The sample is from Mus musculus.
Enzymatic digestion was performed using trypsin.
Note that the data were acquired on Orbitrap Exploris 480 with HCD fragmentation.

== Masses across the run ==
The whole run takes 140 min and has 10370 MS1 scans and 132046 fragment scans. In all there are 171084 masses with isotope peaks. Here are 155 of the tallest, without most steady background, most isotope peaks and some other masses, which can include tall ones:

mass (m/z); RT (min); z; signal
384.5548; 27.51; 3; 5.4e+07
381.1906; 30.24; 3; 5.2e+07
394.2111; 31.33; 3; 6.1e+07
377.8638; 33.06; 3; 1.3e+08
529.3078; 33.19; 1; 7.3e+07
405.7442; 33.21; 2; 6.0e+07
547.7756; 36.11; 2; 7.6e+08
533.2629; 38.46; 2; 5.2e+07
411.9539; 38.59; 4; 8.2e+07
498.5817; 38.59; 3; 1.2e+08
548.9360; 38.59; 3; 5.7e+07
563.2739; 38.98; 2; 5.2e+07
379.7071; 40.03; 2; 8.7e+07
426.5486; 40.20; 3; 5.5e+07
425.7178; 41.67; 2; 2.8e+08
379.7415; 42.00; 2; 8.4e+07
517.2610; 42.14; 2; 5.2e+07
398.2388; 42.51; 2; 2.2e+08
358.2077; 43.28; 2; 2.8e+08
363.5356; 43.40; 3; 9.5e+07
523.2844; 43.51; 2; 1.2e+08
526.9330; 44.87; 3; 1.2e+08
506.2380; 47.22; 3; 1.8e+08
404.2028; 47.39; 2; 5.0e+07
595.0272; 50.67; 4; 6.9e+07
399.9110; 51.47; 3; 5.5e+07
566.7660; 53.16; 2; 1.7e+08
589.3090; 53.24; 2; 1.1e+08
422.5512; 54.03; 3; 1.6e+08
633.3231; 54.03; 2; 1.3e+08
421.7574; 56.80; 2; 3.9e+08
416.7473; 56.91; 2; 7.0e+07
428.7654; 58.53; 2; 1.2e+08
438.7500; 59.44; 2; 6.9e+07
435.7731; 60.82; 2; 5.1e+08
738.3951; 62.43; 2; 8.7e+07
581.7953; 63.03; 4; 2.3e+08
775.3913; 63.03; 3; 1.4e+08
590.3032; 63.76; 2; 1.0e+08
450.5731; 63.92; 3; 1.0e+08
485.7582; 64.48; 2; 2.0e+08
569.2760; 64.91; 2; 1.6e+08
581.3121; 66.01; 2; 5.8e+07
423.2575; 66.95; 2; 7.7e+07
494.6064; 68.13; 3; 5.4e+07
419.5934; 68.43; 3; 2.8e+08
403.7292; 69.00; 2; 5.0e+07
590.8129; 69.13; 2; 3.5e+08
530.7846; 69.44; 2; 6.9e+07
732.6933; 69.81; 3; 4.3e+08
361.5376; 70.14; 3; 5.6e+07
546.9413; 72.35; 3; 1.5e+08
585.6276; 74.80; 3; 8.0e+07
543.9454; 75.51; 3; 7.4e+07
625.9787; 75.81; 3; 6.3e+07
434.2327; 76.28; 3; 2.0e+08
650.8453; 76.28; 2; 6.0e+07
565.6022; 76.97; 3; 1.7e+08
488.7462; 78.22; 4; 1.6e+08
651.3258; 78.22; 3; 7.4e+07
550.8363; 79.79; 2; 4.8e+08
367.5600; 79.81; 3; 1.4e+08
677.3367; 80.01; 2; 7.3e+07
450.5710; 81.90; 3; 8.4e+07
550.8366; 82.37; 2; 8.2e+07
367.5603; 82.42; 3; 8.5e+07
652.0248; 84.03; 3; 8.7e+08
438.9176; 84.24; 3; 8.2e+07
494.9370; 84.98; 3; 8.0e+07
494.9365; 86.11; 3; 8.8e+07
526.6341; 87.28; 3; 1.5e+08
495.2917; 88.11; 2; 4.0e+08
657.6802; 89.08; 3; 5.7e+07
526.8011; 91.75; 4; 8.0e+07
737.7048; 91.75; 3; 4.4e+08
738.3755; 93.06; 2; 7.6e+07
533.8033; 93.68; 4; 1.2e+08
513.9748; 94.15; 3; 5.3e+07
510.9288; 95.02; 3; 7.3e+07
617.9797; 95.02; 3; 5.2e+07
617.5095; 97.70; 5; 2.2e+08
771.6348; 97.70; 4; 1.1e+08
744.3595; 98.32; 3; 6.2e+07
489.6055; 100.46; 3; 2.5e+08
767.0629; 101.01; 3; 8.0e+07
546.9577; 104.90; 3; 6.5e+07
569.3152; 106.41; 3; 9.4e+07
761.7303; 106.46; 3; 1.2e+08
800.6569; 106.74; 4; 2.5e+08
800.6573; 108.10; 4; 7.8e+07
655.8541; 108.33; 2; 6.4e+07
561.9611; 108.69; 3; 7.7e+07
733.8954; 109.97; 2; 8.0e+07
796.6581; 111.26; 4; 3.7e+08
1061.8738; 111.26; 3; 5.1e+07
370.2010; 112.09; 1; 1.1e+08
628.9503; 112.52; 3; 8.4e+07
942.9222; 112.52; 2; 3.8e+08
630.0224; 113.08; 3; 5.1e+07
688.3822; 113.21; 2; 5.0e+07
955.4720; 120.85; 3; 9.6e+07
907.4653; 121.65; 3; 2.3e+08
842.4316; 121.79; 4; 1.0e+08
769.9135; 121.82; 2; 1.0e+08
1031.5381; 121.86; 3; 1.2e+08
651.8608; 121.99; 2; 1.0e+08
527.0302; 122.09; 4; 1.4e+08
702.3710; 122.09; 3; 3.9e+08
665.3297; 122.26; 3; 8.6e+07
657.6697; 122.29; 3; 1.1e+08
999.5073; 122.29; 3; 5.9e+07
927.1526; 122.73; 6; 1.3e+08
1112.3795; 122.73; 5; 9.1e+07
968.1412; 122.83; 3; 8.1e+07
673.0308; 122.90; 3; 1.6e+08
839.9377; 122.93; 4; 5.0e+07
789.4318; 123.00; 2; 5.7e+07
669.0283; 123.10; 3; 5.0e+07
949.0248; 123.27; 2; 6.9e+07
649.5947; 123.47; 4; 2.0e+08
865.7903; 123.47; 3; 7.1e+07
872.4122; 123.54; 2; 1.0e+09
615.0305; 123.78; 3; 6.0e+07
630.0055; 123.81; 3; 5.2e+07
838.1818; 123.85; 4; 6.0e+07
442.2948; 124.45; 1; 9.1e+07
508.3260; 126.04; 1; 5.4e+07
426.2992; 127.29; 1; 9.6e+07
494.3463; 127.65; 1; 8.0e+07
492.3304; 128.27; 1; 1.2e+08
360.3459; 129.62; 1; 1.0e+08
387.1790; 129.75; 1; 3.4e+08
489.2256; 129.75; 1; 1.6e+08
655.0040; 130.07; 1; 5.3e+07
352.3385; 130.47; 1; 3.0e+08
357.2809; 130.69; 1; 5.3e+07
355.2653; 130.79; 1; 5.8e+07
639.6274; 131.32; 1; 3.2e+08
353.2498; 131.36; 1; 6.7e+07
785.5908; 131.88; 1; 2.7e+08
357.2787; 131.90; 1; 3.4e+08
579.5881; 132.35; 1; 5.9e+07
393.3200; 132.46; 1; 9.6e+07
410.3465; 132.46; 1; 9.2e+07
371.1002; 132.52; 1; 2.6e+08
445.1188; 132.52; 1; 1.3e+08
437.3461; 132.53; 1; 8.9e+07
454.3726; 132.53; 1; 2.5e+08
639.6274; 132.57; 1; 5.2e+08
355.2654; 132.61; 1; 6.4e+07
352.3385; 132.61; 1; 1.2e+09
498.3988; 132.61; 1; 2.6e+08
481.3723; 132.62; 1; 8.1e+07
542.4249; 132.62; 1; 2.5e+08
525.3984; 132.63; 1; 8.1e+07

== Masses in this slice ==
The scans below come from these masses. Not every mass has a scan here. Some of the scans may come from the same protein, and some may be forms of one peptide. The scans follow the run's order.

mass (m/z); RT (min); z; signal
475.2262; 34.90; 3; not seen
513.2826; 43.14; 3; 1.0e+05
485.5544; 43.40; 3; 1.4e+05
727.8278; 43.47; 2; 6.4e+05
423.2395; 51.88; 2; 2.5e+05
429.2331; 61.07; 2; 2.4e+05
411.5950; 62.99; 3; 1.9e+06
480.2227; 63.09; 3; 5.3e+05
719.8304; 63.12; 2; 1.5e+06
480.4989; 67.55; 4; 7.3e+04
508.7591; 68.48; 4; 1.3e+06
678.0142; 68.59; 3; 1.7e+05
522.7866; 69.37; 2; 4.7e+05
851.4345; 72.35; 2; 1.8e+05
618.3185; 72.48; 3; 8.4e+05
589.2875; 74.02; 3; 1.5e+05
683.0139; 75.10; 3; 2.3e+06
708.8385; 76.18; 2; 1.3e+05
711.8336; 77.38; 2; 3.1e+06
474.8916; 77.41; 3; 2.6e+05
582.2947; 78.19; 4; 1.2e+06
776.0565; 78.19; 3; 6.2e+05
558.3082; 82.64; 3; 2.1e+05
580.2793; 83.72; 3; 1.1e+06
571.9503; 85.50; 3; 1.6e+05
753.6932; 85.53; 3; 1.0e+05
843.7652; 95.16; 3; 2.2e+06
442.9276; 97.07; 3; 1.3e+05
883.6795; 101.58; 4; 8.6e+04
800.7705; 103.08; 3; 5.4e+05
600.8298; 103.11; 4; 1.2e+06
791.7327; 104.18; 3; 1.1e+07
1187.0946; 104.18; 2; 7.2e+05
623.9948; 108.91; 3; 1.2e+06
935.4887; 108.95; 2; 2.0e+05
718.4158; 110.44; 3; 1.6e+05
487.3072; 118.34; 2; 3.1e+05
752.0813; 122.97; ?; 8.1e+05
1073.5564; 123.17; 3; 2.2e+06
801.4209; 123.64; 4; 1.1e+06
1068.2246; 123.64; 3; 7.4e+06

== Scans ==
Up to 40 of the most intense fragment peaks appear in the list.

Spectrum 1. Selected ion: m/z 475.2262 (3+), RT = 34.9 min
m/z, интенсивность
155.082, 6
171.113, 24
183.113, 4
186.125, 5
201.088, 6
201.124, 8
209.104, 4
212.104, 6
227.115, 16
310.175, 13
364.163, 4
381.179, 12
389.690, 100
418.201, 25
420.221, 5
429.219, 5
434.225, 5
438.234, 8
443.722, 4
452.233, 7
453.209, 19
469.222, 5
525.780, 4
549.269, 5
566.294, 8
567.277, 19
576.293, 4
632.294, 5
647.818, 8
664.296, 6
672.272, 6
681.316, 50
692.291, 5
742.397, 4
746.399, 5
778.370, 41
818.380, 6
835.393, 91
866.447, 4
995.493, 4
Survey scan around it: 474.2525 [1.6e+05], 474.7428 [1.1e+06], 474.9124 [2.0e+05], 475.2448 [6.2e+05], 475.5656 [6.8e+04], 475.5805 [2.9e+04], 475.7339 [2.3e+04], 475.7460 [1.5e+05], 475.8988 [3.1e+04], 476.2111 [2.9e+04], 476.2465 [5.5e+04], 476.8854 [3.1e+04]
Top candidate: GDPGTVGPPGPMGER
Estimated probability: 0.80
Labelled peaks: p-H2O+++ = 469.222, y(11)++ = 549.269, b(8) = 681.316, b(9) = 778.370, b(10) = 835.393

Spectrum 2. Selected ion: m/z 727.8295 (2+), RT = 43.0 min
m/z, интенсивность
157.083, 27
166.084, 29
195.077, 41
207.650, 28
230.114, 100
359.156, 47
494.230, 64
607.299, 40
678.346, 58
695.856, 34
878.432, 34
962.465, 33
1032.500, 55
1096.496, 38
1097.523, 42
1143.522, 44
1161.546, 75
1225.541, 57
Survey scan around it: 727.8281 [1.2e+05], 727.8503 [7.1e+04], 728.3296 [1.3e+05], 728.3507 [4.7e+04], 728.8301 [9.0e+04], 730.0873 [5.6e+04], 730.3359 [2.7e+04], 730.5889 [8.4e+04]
Top candidate: TQEAM[+15.9949]EAALAM[+15.9949]EK
Estimated probability: 0.90
Labelled peaks: b(2) = 230.114, b(3) = 359.156, y(4) = 494.230, y(6) = 678.346, y(8) = 878.432, y(10)-CH4SO = 1032.500, y(10) = 1096.496, y(11)-CH4SO = 1161.546, y(11) = 1225.541

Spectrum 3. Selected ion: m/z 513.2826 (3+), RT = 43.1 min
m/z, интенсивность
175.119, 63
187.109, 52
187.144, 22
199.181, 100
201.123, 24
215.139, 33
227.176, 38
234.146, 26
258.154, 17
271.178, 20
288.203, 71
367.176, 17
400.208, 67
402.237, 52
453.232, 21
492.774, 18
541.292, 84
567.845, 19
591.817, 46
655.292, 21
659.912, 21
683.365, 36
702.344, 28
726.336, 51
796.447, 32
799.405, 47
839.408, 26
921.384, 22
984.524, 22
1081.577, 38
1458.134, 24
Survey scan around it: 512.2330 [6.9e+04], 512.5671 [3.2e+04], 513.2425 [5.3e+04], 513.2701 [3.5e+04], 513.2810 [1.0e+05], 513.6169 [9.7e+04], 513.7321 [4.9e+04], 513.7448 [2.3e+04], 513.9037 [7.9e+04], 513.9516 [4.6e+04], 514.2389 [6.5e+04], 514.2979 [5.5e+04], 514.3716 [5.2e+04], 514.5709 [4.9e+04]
Top candidate: LLETPSTLHDQKR
Estimated probability: 0.99
Labelled peaks: y(1) = 175.119, internal TL-CO = 187.144, a(2) = 199.181, internal TL = 215.139, b(2) = 227.176, y(9)++ = 541.292, y(10)++ = 591.817, y(5) = 683.365, y(6) = 796.447, y(8) = 984.524, y(9) = 1081.577

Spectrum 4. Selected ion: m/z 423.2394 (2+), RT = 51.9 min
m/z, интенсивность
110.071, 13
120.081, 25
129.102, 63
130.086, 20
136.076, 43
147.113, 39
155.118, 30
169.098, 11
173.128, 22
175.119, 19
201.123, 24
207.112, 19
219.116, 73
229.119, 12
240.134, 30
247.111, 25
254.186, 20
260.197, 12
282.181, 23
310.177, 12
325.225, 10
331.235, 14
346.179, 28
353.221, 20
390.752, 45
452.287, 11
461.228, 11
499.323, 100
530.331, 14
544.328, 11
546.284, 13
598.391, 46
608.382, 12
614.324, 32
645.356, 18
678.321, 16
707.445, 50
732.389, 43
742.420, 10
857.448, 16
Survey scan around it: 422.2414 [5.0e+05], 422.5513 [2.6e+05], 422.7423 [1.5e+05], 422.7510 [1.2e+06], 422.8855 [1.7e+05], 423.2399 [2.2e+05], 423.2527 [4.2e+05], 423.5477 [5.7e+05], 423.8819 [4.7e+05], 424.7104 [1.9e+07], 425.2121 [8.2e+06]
Top candidate: ISDLIER
Estimated probability: 0.80
Labelled peaks: a(2) = 173.128, y(1) = 175.119, b(2) = 201.123, y(4) = 530.331, y(5) = 645.356, y(6) = 732.389

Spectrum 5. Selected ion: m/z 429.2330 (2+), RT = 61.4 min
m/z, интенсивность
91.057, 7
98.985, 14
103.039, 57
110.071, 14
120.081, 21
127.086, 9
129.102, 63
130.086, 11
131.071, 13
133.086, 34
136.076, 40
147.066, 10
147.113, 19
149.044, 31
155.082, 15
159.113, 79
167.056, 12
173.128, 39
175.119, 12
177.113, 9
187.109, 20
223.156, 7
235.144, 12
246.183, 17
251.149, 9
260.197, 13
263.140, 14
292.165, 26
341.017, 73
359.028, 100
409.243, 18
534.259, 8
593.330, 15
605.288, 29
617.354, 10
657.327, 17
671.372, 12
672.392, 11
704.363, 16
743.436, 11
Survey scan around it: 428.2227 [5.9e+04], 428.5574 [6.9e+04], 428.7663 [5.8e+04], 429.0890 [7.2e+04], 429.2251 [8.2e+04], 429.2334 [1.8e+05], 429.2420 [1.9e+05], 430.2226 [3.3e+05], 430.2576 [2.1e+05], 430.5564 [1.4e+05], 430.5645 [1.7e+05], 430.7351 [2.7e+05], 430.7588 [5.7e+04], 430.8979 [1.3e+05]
Top candidate: unknown

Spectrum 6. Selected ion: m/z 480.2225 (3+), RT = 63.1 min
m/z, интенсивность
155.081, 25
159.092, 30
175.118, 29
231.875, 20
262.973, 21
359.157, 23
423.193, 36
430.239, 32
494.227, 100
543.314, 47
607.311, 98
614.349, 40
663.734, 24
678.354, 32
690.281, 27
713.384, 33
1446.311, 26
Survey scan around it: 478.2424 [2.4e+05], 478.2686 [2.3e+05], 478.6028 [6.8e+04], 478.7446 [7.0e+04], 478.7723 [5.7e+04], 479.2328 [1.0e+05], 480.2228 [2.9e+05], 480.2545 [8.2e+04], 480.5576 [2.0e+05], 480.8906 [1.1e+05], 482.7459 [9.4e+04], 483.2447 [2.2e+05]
Relative to scan 2, this peptide measures about 16.00 Da lighter. Shared peaks include that scan's b(3), y(4) and y(6).
Top candidate: TQEAMEAALAM[+15.9949]EK
Estimated probability: 0.99
Labelled peaks: b(3) = 359.157, y(3) = 423.193, y(4) = 494.227, y(5)-CH4SO = 543.314, y(5) = 607.311, y(6)-CH4SO = 614.349, y(6) = 678.354, b(6) = 690.281

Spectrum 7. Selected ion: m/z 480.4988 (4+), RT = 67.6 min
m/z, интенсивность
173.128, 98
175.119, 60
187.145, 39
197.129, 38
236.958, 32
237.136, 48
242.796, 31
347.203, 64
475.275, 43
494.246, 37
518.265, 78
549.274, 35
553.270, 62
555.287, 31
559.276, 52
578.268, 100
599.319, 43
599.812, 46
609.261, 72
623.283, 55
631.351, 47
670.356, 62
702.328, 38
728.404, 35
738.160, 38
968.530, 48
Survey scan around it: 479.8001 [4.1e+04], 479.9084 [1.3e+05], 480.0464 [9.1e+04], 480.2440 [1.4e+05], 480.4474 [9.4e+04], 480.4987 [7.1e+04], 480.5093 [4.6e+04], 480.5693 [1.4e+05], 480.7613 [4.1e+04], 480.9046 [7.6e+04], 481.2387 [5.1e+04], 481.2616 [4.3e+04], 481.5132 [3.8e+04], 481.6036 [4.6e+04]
Top candidate: VHQDEITQLSHLGQGTR
Estimated probability: 0.90
Labelled peaks: y(1) = 175.119, b(2) = 237.136, y(5) = 518.265, y(11)++ = 599.319, b(5) = 609.261, y(6) = 631.351, y(9) = 968.530

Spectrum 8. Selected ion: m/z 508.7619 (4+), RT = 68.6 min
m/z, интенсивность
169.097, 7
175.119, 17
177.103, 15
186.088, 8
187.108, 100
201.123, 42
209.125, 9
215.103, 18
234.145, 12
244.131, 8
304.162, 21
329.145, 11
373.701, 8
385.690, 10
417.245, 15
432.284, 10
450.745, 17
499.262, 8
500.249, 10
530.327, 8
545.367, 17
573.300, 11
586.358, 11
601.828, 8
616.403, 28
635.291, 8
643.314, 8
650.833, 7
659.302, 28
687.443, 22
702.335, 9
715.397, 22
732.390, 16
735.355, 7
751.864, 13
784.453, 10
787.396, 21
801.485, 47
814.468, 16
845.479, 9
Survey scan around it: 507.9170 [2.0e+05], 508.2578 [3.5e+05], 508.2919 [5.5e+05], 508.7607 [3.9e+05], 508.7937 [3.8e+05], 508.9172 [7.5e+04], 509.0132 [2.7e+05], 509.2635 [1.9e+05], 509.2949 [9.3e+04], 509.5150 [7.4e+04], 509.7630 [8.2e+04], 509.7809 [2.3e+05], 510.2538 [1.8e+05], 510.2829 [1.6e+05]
Top candidate: SSRIEEQNDKISDLIER
Estimated probability: 0.99
Labelled peaks: y(1) = 175.119, y(3)++ = 209.125, y(2) = 304.162, y(3) = 417.245, y(4) = 530.327, b(5) = 573.300, y(10)++ = 601.828, b(11)++ = 650.833, b(6) = 702.335, y(6) = 732.390, b(13)++ = 751.864, y(7) = 845.479

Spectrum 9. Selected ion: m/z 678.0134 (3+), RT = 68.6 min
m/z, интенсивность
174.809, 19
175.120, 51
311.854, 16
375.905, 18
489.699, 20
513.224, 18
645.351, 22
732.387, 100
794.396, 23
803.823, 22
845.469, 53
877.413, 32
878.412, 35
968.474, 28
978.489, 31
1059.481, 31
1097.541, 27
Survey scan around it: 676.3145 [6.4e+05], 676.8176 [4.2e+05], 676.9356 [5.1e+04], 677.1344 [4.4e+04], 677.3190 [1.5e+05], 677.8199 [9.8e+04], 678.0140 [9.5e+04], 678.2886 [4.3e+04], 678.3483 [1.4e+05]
The same neutral mass as scan 8, at another charge and at about the same time. Recurring here: that scan's y(1), y(6) and y(7).
Top candidate: SSRIEEQNDKISDLIER
Estimated probability: 0.90
Labelled peaks: y(1) = 175.120, y(5) = 645.351, y(6) = 732.387, y(7) = 845.469, b(9) = 1059.481

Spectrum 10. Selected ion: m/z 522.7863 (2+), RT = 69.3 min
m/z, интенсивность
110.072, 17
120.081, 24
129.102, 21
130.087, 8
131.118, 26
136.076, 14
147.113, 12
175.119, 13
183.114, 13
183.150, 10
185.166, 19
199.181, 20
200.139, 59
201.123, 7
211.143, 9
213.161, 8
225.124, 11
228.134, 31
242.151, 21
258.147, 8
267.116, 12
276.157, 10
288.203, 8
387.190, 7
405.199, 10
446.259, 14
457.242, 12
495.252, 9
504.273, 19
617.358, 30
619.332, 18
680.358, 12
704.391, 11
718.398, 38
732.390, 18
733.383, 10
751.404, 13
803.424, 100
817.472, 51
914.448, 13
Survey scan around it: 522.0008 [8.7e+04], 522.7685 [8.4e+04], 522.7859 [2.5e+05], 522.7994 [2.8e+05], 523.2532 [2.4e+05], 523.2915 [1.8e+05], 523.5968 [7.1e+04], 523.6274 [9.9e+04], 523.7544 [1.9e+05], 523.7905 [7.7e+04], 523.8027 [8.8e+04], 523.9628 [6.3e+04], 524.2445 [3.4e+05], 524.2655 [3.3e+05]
Top candidate: LQADLSELR
Estimated probability: 0.99
Labelled peaks: y(1) = 175.119, b(2)-NH3 = 225.124, b(2) = 242.151, y(2) = 288.203, internal ADLS = 387.190, y(8)-H2O++ = 457.242, y(4) = 504.273, y(5) = 617.358, y(6) = 732.390, y(7) = 803.424, y(8)-NH3 = 914.448

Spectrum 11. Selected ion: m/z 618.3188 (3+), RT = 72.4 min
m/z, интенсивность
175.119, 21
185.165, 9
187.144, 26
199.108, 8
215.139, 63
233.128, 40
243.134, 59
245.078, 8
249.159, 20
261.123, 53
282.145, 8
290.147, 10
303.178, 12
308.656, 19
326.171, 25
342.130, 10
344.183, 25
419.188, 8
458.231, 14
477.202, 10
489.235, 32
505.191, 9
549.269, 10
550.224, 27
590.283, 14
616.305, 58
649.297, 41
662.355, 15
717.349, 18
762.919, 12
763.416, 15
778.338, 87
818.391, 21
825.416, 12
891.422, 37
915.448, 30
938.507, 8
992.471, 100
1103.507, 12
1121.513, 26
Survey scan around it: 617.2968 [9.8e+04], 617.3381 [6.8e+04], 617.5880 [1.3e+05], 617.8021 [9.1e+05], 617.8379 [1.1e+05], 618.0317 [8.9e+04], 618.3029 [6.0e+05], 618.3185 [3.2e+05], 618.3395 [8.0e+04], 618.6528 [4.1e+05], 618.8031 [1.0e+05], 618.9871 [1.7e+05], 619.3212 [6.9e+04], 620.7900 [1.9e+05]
Top candidate: YIKEFGSLPTTPSEQR
Estimated probability: 0.90
Labelled peaks: y(1) = 175.119, a(2) = 249.159, y(2) = 303.178, y(5)++ = 308.656, y(8)++ = 458.231, y(5) = 616.305, y(6) = 717.349, y(7) = 818.391, b(7) = 825.416, y(8) = 915.448, b(8) = 938.507

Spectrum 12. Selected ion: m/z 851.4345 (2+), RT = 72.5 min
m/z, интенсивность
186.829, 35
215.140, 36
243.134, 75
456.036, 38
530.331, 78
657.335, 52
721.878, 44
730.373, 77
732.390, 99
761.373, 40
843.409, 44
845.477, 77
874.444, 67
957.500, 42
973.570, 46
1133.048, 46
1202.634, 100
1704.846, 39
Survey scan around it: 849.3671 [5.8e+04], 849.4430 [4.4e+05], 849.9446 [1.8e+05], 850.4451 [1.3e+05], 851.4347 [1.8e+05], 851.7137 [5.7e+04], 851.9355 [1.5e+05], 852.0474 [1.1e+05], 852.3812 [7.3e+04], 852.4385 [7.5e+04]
Relative to scan 8, this peptide measures about 330.16 Da lighter. The peaks in common include that scan's y(4), y(6) and y(7). Shifted by that mass: that scan's b(5) to 243.134 (b(2) here).
Top candidate: IEEQNDKISDLIER
Estimated probability: 0.90
Labelled peaks: a(2) = 215.140, b(2) = 243.134, y(4) = 530.331, y(11)-NH3++ = 657.335, y(12)++ = 730.373, y(6) = 732.390, y(7) = 845.477, y(8) = 973.570, y(10) = 1202.634

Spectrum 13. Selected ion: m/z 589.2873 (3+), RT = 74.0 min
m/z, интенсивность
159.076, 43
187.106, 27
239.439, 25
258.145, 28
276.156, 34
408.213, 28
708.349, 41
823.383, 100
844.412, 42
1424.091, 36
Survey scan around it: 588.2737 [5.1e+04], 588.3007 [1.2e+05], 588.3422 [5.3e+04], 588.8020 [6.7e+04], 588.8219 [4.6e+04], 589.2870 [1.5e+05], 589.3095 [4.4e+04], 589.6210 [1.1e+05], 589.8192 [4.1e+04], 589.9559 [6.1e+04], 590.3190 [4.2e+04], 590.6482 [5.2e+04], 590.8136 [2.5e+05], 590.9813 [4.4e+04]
Top candidate: GTAEKELDVDADFVEK
Estimated probability: 0.90
Labelled peaks: b(2) = 159.076, y(2)-H2O = 258.145, y(2) = 276.156, y(6) = 708.349, y(7) = 823.383, b(8) = 844.412

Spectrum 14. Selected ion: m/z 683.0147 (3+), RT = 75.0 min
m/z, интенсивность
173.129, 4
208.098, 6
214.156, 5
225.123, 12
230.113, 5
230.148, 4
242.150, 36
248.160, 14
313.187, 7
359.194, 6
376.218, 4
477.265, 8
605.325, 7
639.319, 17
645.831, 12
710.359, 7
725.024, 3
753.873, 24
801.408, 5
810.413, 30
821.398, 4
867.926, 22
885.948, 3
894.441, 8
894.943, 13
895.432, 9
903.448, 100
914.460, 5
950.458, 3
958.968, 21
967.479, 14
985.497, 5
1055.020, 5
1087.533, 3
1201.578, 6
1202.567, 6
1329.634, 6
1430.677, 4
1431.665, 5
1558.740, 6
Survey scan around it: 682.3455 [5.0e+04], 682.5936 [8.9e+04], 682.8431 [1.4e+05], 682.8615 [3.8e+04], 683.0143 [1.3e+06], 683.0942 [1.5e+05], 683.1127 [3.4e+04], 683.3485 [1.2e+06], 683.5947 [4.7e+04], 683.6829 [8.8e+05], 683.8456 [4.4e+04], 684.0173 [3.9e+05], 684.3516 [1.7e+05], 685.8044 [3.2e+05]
Top candidate: LQADLSELREASEQTQTK
Estimated probability: 0.99
Labelled peaks: a(2) = 214.156, b(2)-NH3 = 225.123, internal QT = 230.113, y(2)-H2O = 230.148, b(2) = 242.150, y(2) = 248.160, b(3) = 313.187, y(3)-NH3 = 359.194, y(3) = 376.218, y(4) = 477.265, y(5) = 605.325, y(11)++ = 645.831, y(12)++ = 710.359, y(13)++ = 753.873, y(14)-H2O++ = 801.408, y(14)++ = 810.413, y(7) = 821.398, y(15)++ = 867.926, y(16)-H2O++ = 894.441, y(16)-NH3++ = 894.943, y(16)++ = 903.448, y(17)-NH3++ = 958.968, y(17)++ = 967.479

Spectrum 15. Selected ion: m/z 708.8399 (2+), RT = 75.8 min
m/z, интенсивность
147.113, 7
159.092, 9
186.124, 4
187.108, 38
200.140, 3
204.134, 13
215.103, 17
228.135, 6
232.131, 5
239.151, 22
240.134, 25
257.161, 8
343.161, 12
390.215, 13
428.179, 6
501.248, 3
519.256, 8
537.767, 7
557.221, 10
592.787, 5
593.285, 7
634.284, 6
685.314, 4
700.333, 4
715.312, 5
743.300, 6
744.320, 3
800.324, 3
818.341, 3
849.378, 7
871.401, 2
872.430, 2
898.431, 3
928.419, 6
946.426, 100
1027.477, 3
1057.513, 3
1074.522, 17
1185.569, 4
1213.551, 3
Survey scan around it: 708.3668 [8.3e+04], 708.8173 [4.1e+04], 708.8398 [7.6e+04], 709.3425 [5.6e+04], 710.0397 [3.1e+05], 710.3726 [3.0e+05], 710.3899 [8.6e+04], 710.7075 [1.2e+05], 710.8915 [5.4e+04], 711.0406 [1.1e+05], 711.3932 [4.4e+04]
Top candidate: DVQKPSQDEWGK
Estimated probability: 0.99
Labelled peaks: y(1) = 147.113, W immonium = 159.092, y(2)-H2O = 186.124, a(2) = 187.108, internal VQ-CO = 200.140, y(2) = 204.134, b(2) = 215.103, internal VQ = 228.135, internal QK = 257.161, b(3) = 343.161, y(3) = 390.215, internal PSQD = 428.179, y(4)-H2O = 501.248, y(4) = 519.256, y(9)++ = 537.767, internal PSQDE = 557.221, y(10)-H2O++ = 592.787, y(10)-NH3++ = 593.285, y(5) = 634.284, p-NH3++ = 700.333, internal PSQDEW = 743.300, y(7) = 849.378, b(8) = 898.431, y(8)-H2O = 928.419, y(8) = 946.426, b(9) = 1027.477, y(9) = 1074.522, y(10)-NH3 = 1185.569, b(10) = 1213.551

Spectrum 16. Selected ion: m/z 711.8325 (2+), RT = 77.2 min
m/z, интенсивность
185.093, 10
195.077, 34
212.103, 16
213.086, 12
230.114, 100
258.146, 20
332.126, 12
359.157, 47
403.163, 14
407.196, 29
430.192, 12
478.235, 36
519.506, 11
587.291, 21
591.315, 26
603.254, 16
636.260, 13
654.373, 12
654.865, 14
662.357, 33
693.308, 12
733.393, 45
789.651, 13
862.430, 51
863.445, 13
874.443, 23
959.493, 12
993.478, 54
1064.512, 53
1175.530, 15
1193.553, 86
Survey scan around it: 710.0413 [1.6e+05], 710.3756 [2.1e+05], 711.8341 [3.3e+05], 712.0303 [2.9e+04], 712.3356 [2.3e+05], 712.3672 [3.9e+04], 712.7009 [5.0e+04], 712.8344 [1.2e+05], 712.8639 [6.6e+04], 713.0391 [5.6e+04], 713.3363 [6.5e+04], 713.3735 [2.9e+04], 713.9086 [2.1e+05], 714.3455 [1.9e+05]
Relative to scan 6, this peptide measures about 16.00 Da lighter. Recurring here: that scan's b(3). Moved by the same mass: that scan's y(3) to 407.196, y(4) to 478.235, y(5) to 591.315, y(6) to 662.357.
Top candidate: TQEAMEAALAMEK
Estimated probability: 0.99
Labelled peaks: b(2)-H2O = 212.103, b(2)-NH3 = 213.086, b(2) = 230.114, y(2)-H2O = 258.146, internal EAM = 332.126, b(3) = 359.157, internal AMEA = 403.163, y(3) = 407.196, b(4) = 430.192, y(4) = 478.235, y(5) = 591.315, y(6) = 662.357, y(7) = 733.393, y(8) = 862.430, y(9) = 993.478, y(10) = 1064.512, y(11)-H2O = 1175.530, y(11) = 1193.553

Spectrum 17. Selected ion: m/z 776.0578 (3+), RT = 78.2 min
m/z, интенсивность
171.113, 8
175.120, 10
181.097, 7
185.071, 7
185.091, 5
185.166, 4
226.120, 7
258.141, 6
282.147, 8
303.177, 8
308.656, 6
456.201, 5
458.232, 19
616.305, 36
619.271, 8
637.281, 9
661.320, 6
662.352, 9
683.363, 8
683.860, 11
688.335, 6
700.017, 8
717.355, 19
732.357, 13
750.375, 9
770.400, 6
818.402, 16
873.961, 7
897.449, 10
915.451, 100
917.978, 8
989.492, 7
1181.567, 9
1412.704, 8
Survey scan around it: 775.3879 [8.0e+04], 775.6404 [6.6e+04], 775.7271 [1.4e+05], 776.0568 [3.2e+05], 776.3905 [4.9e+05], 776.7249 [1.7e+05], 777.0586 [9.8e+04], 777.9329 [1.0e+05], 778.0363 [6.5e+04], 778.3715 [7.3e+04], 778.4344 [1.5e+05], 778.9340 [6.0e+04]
Relative to scan 11, this peptide measures about 473.22 Da heavier. Recurring here: scan 11's y(1), y(2), y(5), y(5)++, y(6), y(7), y(8) and y(8)++.
Top candidate: ETDKYIKEFGSLPTTPSEQR
Estimated probability: 0.90
Labelled peaks: y(1) = 175.120, internal PS = 185.091, y(2) = 303.177, y(5)++ = 308.656, b(4)-H2O = 456.201, y(8)++ = 458.232, y(5) = 616.305, b(5)-H2O = 619.271, b(5) = 637.281, y(6) = 717.355, b(6)-H2O = 732.357, b(6) = 750.375, y(7) = 818.402, y(8)-H2O = 897.449, y(8) = 915.451, y(16)-H2O++ = 917.978, b(8)-H2O = 989.492

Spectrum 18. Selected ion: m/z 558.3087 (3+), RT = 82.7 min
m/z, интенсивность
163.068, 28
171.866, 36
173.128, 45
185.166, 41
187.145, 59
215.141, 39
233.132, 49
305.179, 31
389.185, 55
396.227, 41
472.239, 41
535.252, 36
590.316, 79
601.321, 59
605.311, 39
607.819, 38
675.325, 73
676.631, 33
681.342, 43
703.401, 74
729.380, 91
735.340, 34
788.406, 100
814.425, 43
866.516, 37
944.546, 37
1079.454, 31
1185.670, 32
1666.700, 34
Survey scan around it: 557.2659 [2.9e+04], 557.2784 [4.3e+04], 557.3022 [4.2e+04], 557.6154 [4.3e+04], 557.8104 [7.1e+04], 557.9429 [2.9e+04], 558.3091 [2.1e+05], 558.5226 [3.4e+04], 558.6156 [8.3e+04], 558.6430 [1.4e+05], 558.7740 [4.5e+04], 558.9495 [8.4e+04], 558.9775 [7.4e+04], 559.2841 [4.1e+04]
Top candidate: KETELQLQLTDNLK
Estimated probability: 0.90
Labelled peaks: y(4)-NH3 = 472.239, y(5) = 590.316, b(5) = 601.321, y(6) = 703.401, b(6) = 729.380, y(7)-NH3 = 814.425, y(8) = 944.546

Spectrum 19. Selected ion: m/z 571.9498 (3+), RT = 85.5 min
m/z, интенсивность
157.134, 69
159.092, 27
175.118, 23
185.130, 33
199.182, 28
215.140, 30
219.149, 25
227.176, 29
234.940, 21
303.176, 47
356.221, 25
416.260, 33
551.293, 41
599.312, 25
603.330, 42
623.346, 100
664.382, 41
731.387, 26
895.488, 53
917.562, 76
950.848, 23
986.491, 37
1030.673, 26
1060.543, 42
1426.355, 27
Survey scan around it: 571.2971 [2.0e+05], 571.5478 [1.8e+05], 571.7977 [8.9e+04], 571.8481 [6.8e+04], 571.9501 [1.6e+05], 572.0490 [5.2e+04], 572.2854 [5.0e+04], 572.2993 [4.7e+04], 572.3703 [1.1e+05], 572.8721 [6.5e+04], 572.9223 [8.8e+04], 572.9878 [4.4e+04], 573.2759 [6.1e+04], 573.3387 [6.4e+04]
Top candidate: ALANM[+15.9949]HESLEWLAGR
Estimated probability: 0.99
Labelled peaks: a(2) = 157.134, W immonium = 159.092, y(1) = 175.118, b(2) = 185.130, y(3) = 303.176, y(4) = 416.260, y(10)++ = 599.312, y(6) = 731.387, y(9) = 1060.543

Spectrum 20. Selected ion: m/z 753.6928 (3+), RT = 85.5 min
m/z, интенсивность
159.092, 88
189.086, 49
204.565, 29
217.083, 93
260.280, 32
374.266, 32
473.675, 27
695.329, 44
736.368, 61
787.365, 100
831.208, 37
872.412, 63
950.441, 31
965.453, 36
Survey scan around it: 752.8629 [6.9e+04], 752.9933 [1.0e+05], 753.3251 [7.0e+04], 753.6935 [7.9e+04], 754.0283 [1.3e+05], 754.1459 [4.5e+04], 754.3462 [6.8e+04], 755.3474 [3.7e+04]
Top candidate: SELWGLPSHSESAAASSTWQK
Estimated probability: 0.90
Labelled peaks: W immonium = 159.092, a(2) = 189.086, b(2) = 217.083, y(13)++ = 695.329, y(6) = 736.368, y(15)++ = 787.365, y(17)++ = 872.412, y(18)++ = 965.453

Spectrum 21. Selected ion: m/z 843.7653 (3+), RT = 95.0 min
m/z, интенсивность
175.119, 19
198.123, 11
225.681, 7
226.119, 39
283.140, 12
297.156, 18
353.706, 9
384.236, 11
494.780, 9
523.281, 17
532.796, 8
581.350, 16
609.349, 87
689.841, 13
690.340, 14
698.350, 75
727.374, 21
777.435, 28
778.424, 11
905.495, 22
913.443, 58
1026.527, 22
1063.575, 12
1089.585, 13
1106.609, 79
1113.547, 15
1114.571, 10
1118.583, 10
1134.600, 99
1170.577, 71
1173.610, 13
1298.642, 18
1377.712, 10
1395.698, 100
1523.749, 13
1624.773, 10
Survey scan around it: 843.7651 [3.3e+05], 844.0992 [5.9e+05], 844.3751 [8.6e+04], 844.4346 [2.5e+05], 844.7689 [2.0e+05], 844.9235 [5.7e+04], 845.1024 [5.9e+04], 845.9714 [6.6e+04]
Top candidate: RVAGPQPAQTGAPQGSLGEYLFER
Estimated probability: 0.99
Labelled peaks: y(1) = 175.119, y(3)++ = 226.119, internal GPQ = 283.140, internal QPA = 297.156, b(7)++ = 353.706, b(4) = 384.236, b(11)-H2O++ = 523.281, a(6) = 581.350, b(6) = 609.349, y(12)-NH3++ = 689.841, y(12)-NH3++ isotope = 690.340, y(12)++ = 698.350, y(5) = 727.374, b(8) = 777.435, b(9) = 905.495, y(7) = 913.443, y(8) = 1026.527, b(11) = 1063.575, a(12) = 1106.609, y(9) = 1113.547, b(12) = 1134.600, y(10) = 1170.577, y(11) = 1298.642, y(12) = 1395.698, y(14) = 1523.749

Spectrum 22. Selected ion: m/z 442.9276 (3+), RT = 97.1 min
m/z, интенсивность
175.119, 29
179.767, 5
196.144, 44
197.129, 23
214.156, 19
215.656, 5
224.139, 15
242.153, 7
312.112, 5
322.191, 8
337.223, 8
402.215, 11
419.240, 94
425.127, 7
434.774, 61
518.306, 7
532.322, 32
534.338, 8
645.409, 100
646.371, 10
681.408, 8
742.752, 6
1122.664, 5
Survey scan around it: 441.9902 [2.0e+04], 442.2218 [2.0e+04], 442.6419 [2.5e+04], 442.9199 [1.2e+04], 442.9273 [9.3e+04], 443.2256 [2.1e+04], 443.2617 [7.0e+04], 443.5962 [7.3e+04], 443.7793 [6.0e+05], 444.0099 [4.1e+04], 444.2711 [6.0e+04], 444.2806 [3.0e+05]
Top candidate: LAHPVQFVFLR
Estimated probability: 0.99
Labelled peaks: y(1) = 175.119, b(3) = 322.191, b(4) = 419.240, b(5) = 518.306, y(4) = 534.338, b(6) = 646.371, y(5) = 681.408

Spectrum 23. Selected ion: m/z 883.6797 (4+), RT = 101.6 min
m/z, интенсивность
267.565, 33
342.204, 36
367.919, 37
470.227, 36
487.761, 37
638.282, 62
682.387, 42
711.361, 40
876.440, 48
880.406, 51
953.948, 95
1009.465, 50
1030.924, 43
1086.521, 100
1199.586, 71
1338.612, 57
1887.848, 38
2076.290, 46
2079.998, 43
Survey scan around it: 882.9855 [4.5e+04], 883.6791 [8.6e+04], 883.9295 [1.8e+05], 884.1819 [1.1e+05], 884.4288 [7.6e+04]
Top candidate: KAGTQELDDQIQANLPDEKVLSEEEIDDNFK
Estimated probability: 0.60
Labelled peaks: internal PDEK = 470.227, y(5) = 638.282, b(7)-NH3 = 711.361, y(7) = 880.406, y(16)++ = 953.948, y(8) = 1009.465, b(10) = 1086.521, b(11) = 1199.586, y(11) = 1338.612

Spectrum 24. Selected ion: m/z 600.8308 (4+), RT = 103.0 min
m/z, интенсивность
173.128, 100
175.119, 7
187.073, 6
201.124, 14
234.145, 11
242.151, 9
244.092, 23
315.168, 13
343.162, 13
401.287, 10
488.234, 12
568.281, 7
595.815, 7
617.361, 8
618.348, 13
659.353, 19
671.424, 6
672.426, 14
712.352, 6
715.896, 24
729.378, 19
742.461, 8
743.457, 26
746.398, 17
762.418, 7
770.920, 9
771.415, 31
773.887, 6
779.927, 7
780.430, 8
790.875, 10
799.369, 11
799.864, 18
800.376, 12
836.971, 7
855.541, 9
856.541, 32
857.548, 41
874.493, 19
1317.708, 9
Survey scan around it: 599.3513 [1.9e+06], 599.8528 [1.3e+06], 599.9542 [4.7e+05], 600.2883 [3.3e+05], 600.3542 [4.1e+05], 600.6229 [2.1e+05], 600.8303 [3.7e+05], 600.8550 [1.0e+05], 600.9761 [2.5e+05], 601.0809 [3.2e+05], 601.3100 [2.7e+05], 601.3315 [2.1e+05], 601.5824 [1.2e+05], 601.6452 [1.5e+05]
Top candidate: KETELQLQLTDNLKETDLLR
Estimated probability: 0.99
Labelled peaks: y(1) = 175.119, y(3) = 401.287, b(4) = 488.234, y(5) = 617.361, y(11)++ = 659.353, b(6)-NH3 = 712.352, y(12)++ = 715.896, b(6) = 729.378, y(6) = 746.398, y(13)-H2O++ = 770.920, y(13)-NH3++ = 771.415, y(13)++ = 779.927, y(13)++ isotope = 780.430, y(7) = 874.493, y(11) = 1317.708
Probably mixed in: DAGVIAGLNVLR, charge 2, m/z 599.35; its peaks: b(2) = 187.073, b(3) = 244.092, b(4) = 343.162, y(6) = 671.424, y(7) = 742.461, y(8) = 855.541

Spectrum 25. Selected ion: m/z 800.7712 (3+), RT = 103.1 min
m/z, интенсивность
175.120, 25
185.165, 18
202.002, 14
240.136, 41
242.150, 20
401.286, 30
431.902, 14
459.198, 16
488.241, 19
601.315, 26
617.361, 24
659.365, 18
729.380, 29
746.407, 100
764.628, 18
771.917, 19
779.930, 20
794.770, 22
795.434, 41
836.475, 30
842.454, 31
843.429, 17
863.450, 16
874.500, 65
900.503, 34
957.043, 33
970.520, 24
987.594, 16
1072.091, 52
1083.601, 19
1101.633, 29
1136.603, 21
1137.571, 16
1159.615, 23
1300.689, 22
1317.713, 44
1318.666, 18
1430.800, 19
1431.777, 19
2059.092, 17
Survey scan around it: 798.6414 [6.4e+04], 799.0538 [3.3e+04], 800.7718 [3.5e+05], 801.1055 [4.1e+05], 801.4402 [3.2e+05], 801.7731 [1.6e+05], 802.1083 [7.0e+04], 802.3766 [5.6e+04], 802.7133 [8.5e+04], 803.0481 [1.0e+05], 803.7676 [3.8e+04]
The same neutral mass as scan 24, at another charge and at about the same time. Recurring here: scan 24's y(1), y(3), y(5), y(6), y(7), y(11), y(11)++ and y(13)++.
Top candidate: KETELQLQLTDNLKETDLLR
Estimated probability: 0.99
Labelled peaks: y(1) = 175.120, b(2)-H2O = 240.136, internal LQ = 242.150, y(3) = 401.286, b(4) = 488.241, b(5) = 601.315, y(5) = 617.361, y(11)++ = 659.365, b(6) = 729.380, y(6) = 746.407, y(13)++ = 779.930, p-H2O+++ = 794.770, y(14)++ = 836.475, b(7) = 842.454, y(7) = 874.500, y(15)++ = 900.503, y(16)++ = 957.043, b(8) = 970.520, y(8) = 987.594, y(18)++ = 1072.091, b(9) = 1083.601, y(9) = 1101.633, y(19)++ = 1136.603, y(11)-NH3 = 1300.689, y(11) = 1317.713, y(12) = 1430.800

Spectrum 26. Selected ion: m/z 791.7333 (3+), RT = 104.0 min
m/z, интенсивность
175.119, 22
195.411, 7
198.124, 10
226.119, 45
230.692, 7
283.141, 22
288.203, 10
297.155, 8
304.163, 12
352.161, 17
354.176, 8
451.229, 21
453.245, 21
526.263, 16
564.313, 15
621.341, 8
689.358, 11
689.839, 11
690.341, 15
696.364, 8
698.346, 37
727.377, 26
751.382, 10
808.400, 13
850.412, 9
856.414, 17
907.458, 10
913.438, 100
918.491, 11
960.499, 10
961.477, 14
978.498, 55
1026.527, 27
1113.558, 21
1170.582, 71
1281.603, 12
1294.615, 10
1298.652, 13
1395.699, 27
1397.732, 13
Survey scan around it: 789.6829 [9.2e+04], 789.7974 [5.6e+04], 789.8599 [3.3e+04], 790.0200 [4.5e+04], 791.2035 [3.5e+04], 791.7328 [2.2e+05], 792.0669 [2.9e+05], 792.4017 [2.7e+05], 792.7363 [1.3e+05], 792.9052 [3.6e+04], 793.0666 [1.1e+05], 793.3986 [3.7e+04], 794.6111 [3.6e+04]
Against scan 21, the neutral mass is about 156.10 Da lighter. Recurring here: that scan's y(5), y(7), y(8), y(9), y(10), y(11), y(12) and y(12)++. Moved by the same mass: that scan's b(6) to 453.245 (b(5) here), b(8) to 621.341 (b(7) here), b(11) to 907.458 (b(10) here), b(12) to 978.498 (b(11) here).
Top candidate: VAGPQPAQTGAPQGSLGEYLFER
Estimated probability: 0.99
Labelled peaks: y(1) = 175.119, y(3)++ = 226.119, internal GPQ = 283.141, internal QPA = 297.155, y(2) = 304.163, internal AGPQ = 354.176, y(3) = 451.229, b(5) = 453.245, internal PAQTGA = 526.263, y(4) = 564.313, b(7) = 621.341, y(12)-NH3++ = 689.839, y(12)-NH3++ isotope = 690.341, y(12)++ = 698.346, y(5) = 727.377, y(6) = 856.414, b(10) = 907.458, y(7) = 913.438, b(11)-H2O = 960.499, b(11)-NH3 = 961.477, b(11) = 978.498, y(8) = 1026.527, y(9) = 1113.558, y(10) = 1170.582, y(11)-NH3 = 1281.603, y(11) = 1298.652, y(12) = 1395.699

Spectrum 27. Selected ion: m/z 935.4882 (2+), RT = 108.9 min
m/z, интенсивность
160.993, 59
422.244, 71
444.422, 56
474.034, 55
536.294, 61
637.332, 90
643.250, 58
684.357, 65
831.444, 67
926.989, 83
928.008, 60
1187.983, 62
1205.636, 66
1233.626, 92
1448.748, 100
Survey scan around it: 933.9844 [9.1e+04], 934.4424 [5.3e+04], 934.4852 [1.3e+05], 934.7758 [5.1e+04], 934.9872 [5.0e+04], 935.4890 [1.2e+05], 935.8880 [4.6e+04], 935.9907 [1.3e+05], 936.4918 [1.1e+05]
Top candidate: DRLVAEFTTSLTNFQK
Estimated probability: 0.90
Labelled peaks: y(3) = 422.244, y(5) = 637.332, b(6) = 684.357, b(7) = 831.444, p-NH3++ = 926.989, b(11) = 1233.626, b(13) = 1448.748

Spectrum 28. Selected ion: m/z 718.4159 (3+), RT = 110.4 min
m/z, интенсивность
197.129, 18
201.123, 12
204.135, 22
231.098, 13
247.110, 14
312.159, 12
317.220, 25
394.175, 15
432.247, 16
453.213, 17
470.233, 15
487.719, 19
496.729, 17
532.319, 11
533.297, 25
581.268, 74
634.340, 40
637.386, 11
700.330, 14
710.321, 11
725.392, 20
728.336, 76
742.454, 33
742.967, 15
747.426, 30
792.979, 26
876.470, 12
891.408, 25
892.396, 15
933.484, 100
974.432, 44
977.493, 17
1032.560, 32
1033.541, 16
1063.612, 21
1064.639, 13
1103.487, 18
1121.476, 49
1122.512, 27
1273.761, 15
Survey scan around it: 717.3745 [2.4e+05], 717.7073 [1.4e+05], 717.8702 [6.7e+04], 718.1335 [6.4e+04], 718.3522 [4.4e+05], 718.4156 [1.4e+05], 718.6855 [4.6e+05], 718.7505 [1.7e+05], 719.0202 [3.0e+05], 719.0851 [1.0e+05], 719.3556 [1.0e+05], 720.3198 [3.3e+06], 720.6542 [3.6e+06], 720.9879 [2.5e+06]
Top candidate: SADPVVTPLPLPLKPGEPGLR
Estimated probability: 0.90
Labelled peaks: b(5) = 470.233, y(10)++ = 532.319, y(12)++ = 637.386, y(7) = 725.392, y(14)++ = 742.454, y(15)++ = 792.979, y(10) = 1063.612, y(12) = 1273.761

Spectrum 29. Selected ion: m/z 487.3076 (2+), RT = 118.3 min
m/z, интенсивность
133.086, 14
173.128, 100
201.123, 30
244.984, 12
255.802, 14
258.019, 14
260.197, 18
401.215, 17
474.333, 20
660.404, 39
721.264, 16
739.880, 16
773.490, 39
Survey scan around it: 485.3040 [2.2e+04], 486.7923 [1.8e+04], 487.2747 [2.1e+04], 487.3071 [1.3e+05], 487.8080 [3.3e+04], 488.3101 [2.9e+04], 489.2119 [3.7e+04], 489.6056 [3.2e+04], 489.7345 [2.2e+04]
Top candidate: SLIWTLLK
Estimated probability: 0.99
Labelled peaks: a(2) = 173.128, b(2) = 201.123, y(2) = 260.197, internal IWT = 401.215, y(4) = 474.333, y(5) = 660.404, y(6) = 773.490

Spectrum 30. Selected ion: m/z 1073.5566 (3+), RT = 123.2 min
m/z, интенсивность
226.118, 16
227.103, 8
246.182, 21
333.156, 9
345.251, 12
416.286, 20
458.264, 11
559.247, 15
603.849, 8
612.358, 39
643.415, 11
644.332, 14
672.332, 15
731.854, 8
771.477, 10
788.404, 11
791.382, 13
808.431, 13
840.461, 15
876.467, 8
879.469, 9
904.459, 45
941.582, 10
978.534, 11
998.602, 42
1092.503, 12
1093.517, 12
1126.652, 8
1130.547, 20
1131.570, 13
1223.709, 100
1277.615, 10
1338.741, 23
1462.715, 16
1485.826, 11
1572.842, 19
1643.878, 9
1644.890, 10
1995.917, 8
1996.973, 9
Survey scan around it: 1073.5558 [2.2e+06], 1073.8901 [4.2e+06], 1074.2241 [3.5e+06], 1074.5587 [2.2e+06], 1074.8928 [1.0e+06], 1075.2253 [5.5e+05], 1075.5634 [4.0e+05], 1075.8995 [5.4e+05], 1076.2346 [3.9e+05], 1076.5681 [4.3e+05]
Top candidate: KETVWM[+15.9949]LPEFGQLASFDPQGGLQNIAVVK
Estimated probability: 0.99
Labelled peaks: internal PQ = 226.118, internal PE = 227.103, y(2) = 246.182, internal FGQ = 333.156, y(3) = 345.251, y(4) = 416.286, b(4) = 458.264, y(12)-NH3++ = 603.849, y(12)++ = 612.358, y(6) = 643.415, b(5) = 644.332, internal PEFGQL = 672.332, b(12)++ = 731.854, y(7) = 771.477, b(13)++ = 788.404, b(6) = 791.382, b(7)-CH4SO = 840.461, a(7) = 876.467, b(7) = 904.459, y(9) = 941.582, y(10) = 998.602, y(11) = 1126.652, b(9) = 1130.547, y(12) = 1223.709, b(10) = 1277.615, y(13) = 1338.741, b(12) = 1462.715, y(14) = 1485.826, y(15) = 1572.842, y(16) = 1643.878, y(16) isotope = 1644.890, b(17) = 1995.917

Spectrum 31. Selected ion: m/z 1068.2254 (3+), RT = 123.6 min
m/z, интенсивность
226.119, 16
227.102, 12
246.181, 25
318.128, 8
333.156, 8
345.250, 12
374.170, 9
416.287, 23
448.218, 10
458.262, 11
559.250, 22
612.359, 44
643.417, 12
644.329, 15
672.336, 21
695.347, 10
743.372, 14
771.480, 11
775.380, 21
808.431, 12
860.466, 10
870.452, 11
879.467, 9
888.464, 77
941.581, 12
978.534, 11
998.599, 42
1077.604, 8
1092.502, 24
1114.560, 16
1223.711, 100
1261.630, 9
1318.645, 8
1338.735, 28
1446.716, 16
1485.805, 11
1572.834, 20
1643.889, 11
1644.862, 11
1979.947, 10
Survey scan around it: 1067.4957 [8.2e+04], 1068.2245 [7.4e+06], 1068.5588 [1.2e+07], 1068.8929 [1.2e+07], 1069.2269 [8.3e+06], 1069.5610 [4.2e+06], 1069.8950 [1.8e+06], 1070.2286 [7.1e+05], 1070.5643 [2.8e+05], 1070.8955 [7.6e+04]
Relative to scan 30, the neutral mass is about 15.99 Da lighter. Recurring here: scan 30's y(9), y(10), y(12), y(12)++, y(13), y(14), y(15) and y(16). Moved by the same mass: that scan's b(6) to 775.380, b(7) to 888.464, b(9) to 1114.560, b(10) to 1261.630, b(12) to 1446.716.
Top candidate: KETVWMLPEFGQLASFDPQGGLQNIAVVK
Estimated probability: 0.99
Labelled peaks: internal PQ = 226.119, internal PE = 227.102, y(2) = 246.181, internal WM = 318.128, internal FGQ = 333.156, y(3) = 345.250, internal PEF = 374.170, y(4) = 416.287, b(4) = 458.262, internal PEFGQ = 559.250, y(12)++ = 612.359, y(6) = 643.417, internal PEFGQL = 672.336, y(7) = 771.480, b(6) = 775.380, a(7) = 860.466, b(7)-H2O = 870.452, b(7) = 888.464, y(9) = 941.581, y(10) = 998.599, b(9) = 1114.560, y(12) = 1223.711, b(10) = 1261.630, b(11) = 1318.645, y(13) = 1338.735, b(12) = 1446.716, y(14) = 1485.805, y(15) = 1572.834, y(16) = 1643.889, b(17) = 1979.947

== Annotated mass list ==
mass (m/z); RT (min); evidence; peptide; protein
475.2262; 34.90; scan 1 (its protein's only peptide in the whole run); GDPGTVGPPGPMGER (uncertain); Col5a2, if the peptide is right (rests on one peptide)
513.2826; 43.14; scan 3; LLETPSTLHDQKR; Exoc2
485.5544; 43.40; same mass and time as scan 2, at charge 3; TQEAM[+15.9949]EAALAM[+15.9949]EK; Ftl1
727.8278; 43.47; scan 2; TQEAM[+15.9949]EAALAM[+15.9949]EK; Ftl1
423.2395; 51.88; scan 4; ISDLIER (uncertain); Fkbp15, if the peptide is right
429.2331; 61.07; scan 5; unknown; -
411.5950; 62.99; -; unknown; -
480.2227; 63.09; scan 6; TQEAMEAALAM[+15.9949]EK; Ftl1
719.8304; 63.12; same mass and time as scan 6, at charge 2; TQEAMEAALAM[+15.9949]EK; Ftl1
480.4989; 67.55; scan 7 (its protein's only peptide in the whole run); VHQDEITQLSHLGQGTR; Tyk2 (rests on one peptide)
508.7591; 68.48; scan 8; SSRIEEQNDKISDLIER; Fkbp15
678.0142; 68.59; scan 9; SSRIEEQNDKISDLIER; Fkbp15
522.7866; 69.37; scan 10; LQADLSELR; Fkbp15
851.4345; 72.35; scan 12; IEEQNDKISDLIER; Fkbp15
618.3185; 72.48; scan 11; YIKEFGSLPTTPSEQR; Stx7
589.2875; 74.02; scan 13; GTAEKELDVDADFVEK; Nrbf2
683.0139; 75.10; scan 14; LQADLSELREASEQTQTK; Fkbp15
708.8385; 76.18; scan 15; DVQKPSQDEWGK; Ftl1
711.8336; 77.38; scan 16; TQEAMEAALAMEK; Ftl1
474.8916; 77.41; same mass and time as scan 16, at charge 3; TQEAMEAALAMEK; Ftl1
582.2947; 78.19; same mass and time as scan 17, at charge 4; ETDKYIKEFGSLPTTPSEQR; Stx7
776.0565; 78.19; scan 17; ETDKYIKEFGSLPTTPSEQR; Stx7
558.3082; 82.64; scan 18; KETELQLQLTDNLK; Fkbp15
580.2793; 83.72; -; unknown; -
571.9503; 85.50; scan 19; ALANM[+15.9949]HESLEWLAGR; Exoc4
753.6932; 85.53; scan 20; SELWGLPSHSESAAASSTWQK; Nrbf2
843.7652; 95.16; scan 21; RVAGPQPAQTGAPQGSLGEYLFER; Ftl1
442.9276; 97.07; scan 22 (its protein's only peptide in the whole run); LAHPVQFVFLR; Alg11 (rests on one peptide)
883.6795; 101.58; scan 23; KAGTQELDDQIQANLPDEKVLSEEEIDDNFK (uncertain); Capn1, if the peptide is right
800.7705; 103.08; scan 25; KETELQLQLTDNLKETDLLR; Fkbp15
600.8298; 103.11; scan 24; KETELQLQLTDNLKETDLLR; Fkbp15
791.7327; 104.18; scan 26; VAGPQPAQTGAPQGSLGEYLFER; Ftl1
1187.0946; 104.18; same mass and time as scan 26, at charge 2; VAGPQPAQTGAPQGSLGEYLFER; Ftl1
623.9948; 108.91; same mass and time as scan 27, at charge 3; DRLVAEFTTSLTNFQK; Stx7
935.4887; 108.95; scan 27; DRLVAEFTTSLTNFQK; Stx7
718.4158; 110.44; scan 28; SADPVVTPLPLPLKPGEPGLR; Fkbp15
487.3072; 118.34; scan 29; SLIWTLLK; Osbpl8
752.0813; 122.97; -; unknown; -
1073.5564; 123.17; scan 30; KETVWM[+15.9949]LPEFGQLASFDPQGGLQNIAVVK; H2-Aa
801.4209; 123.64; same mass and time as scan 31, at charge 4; KETVWMLPEFGQLASFDPQGGLQNIAVVK; H2-Aa
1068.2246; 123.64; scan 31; KETVWMLPEFGQLASFDPQGGLQNIAVVK; H2-Aa

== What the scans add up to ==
- Scans 2, 6, 15, 16, 21 and 26: 4 peptides of Ferritin light chain 1 (Ftl1, P29391). These scans cover residues 81-105 and 154-177 of its 183 residues.
- Scans 8, 9, 10, 12, 14, 18, 24, 25 and 28: 7 peptides of FK506-binding protein 15 (Fkbp15, Q6P9Q6). These scans cover residues 319-339, 583-599, 663-682 and 688-705 of its 1216 residues. Scan 4 may belong here too.
- Scans 11, 17 and 27: 3 peptides of Syntaxin-7 (Stx7, O70439). These scans cover residues 65-84 and 91-106 of its 261 residues.
- Scans 13 and 20: 2 peptides of Nuclear receptor-binding factor 2 (Nrbf2, Q8VCQ3). These scans cover residues 209-245 of its 287 residues.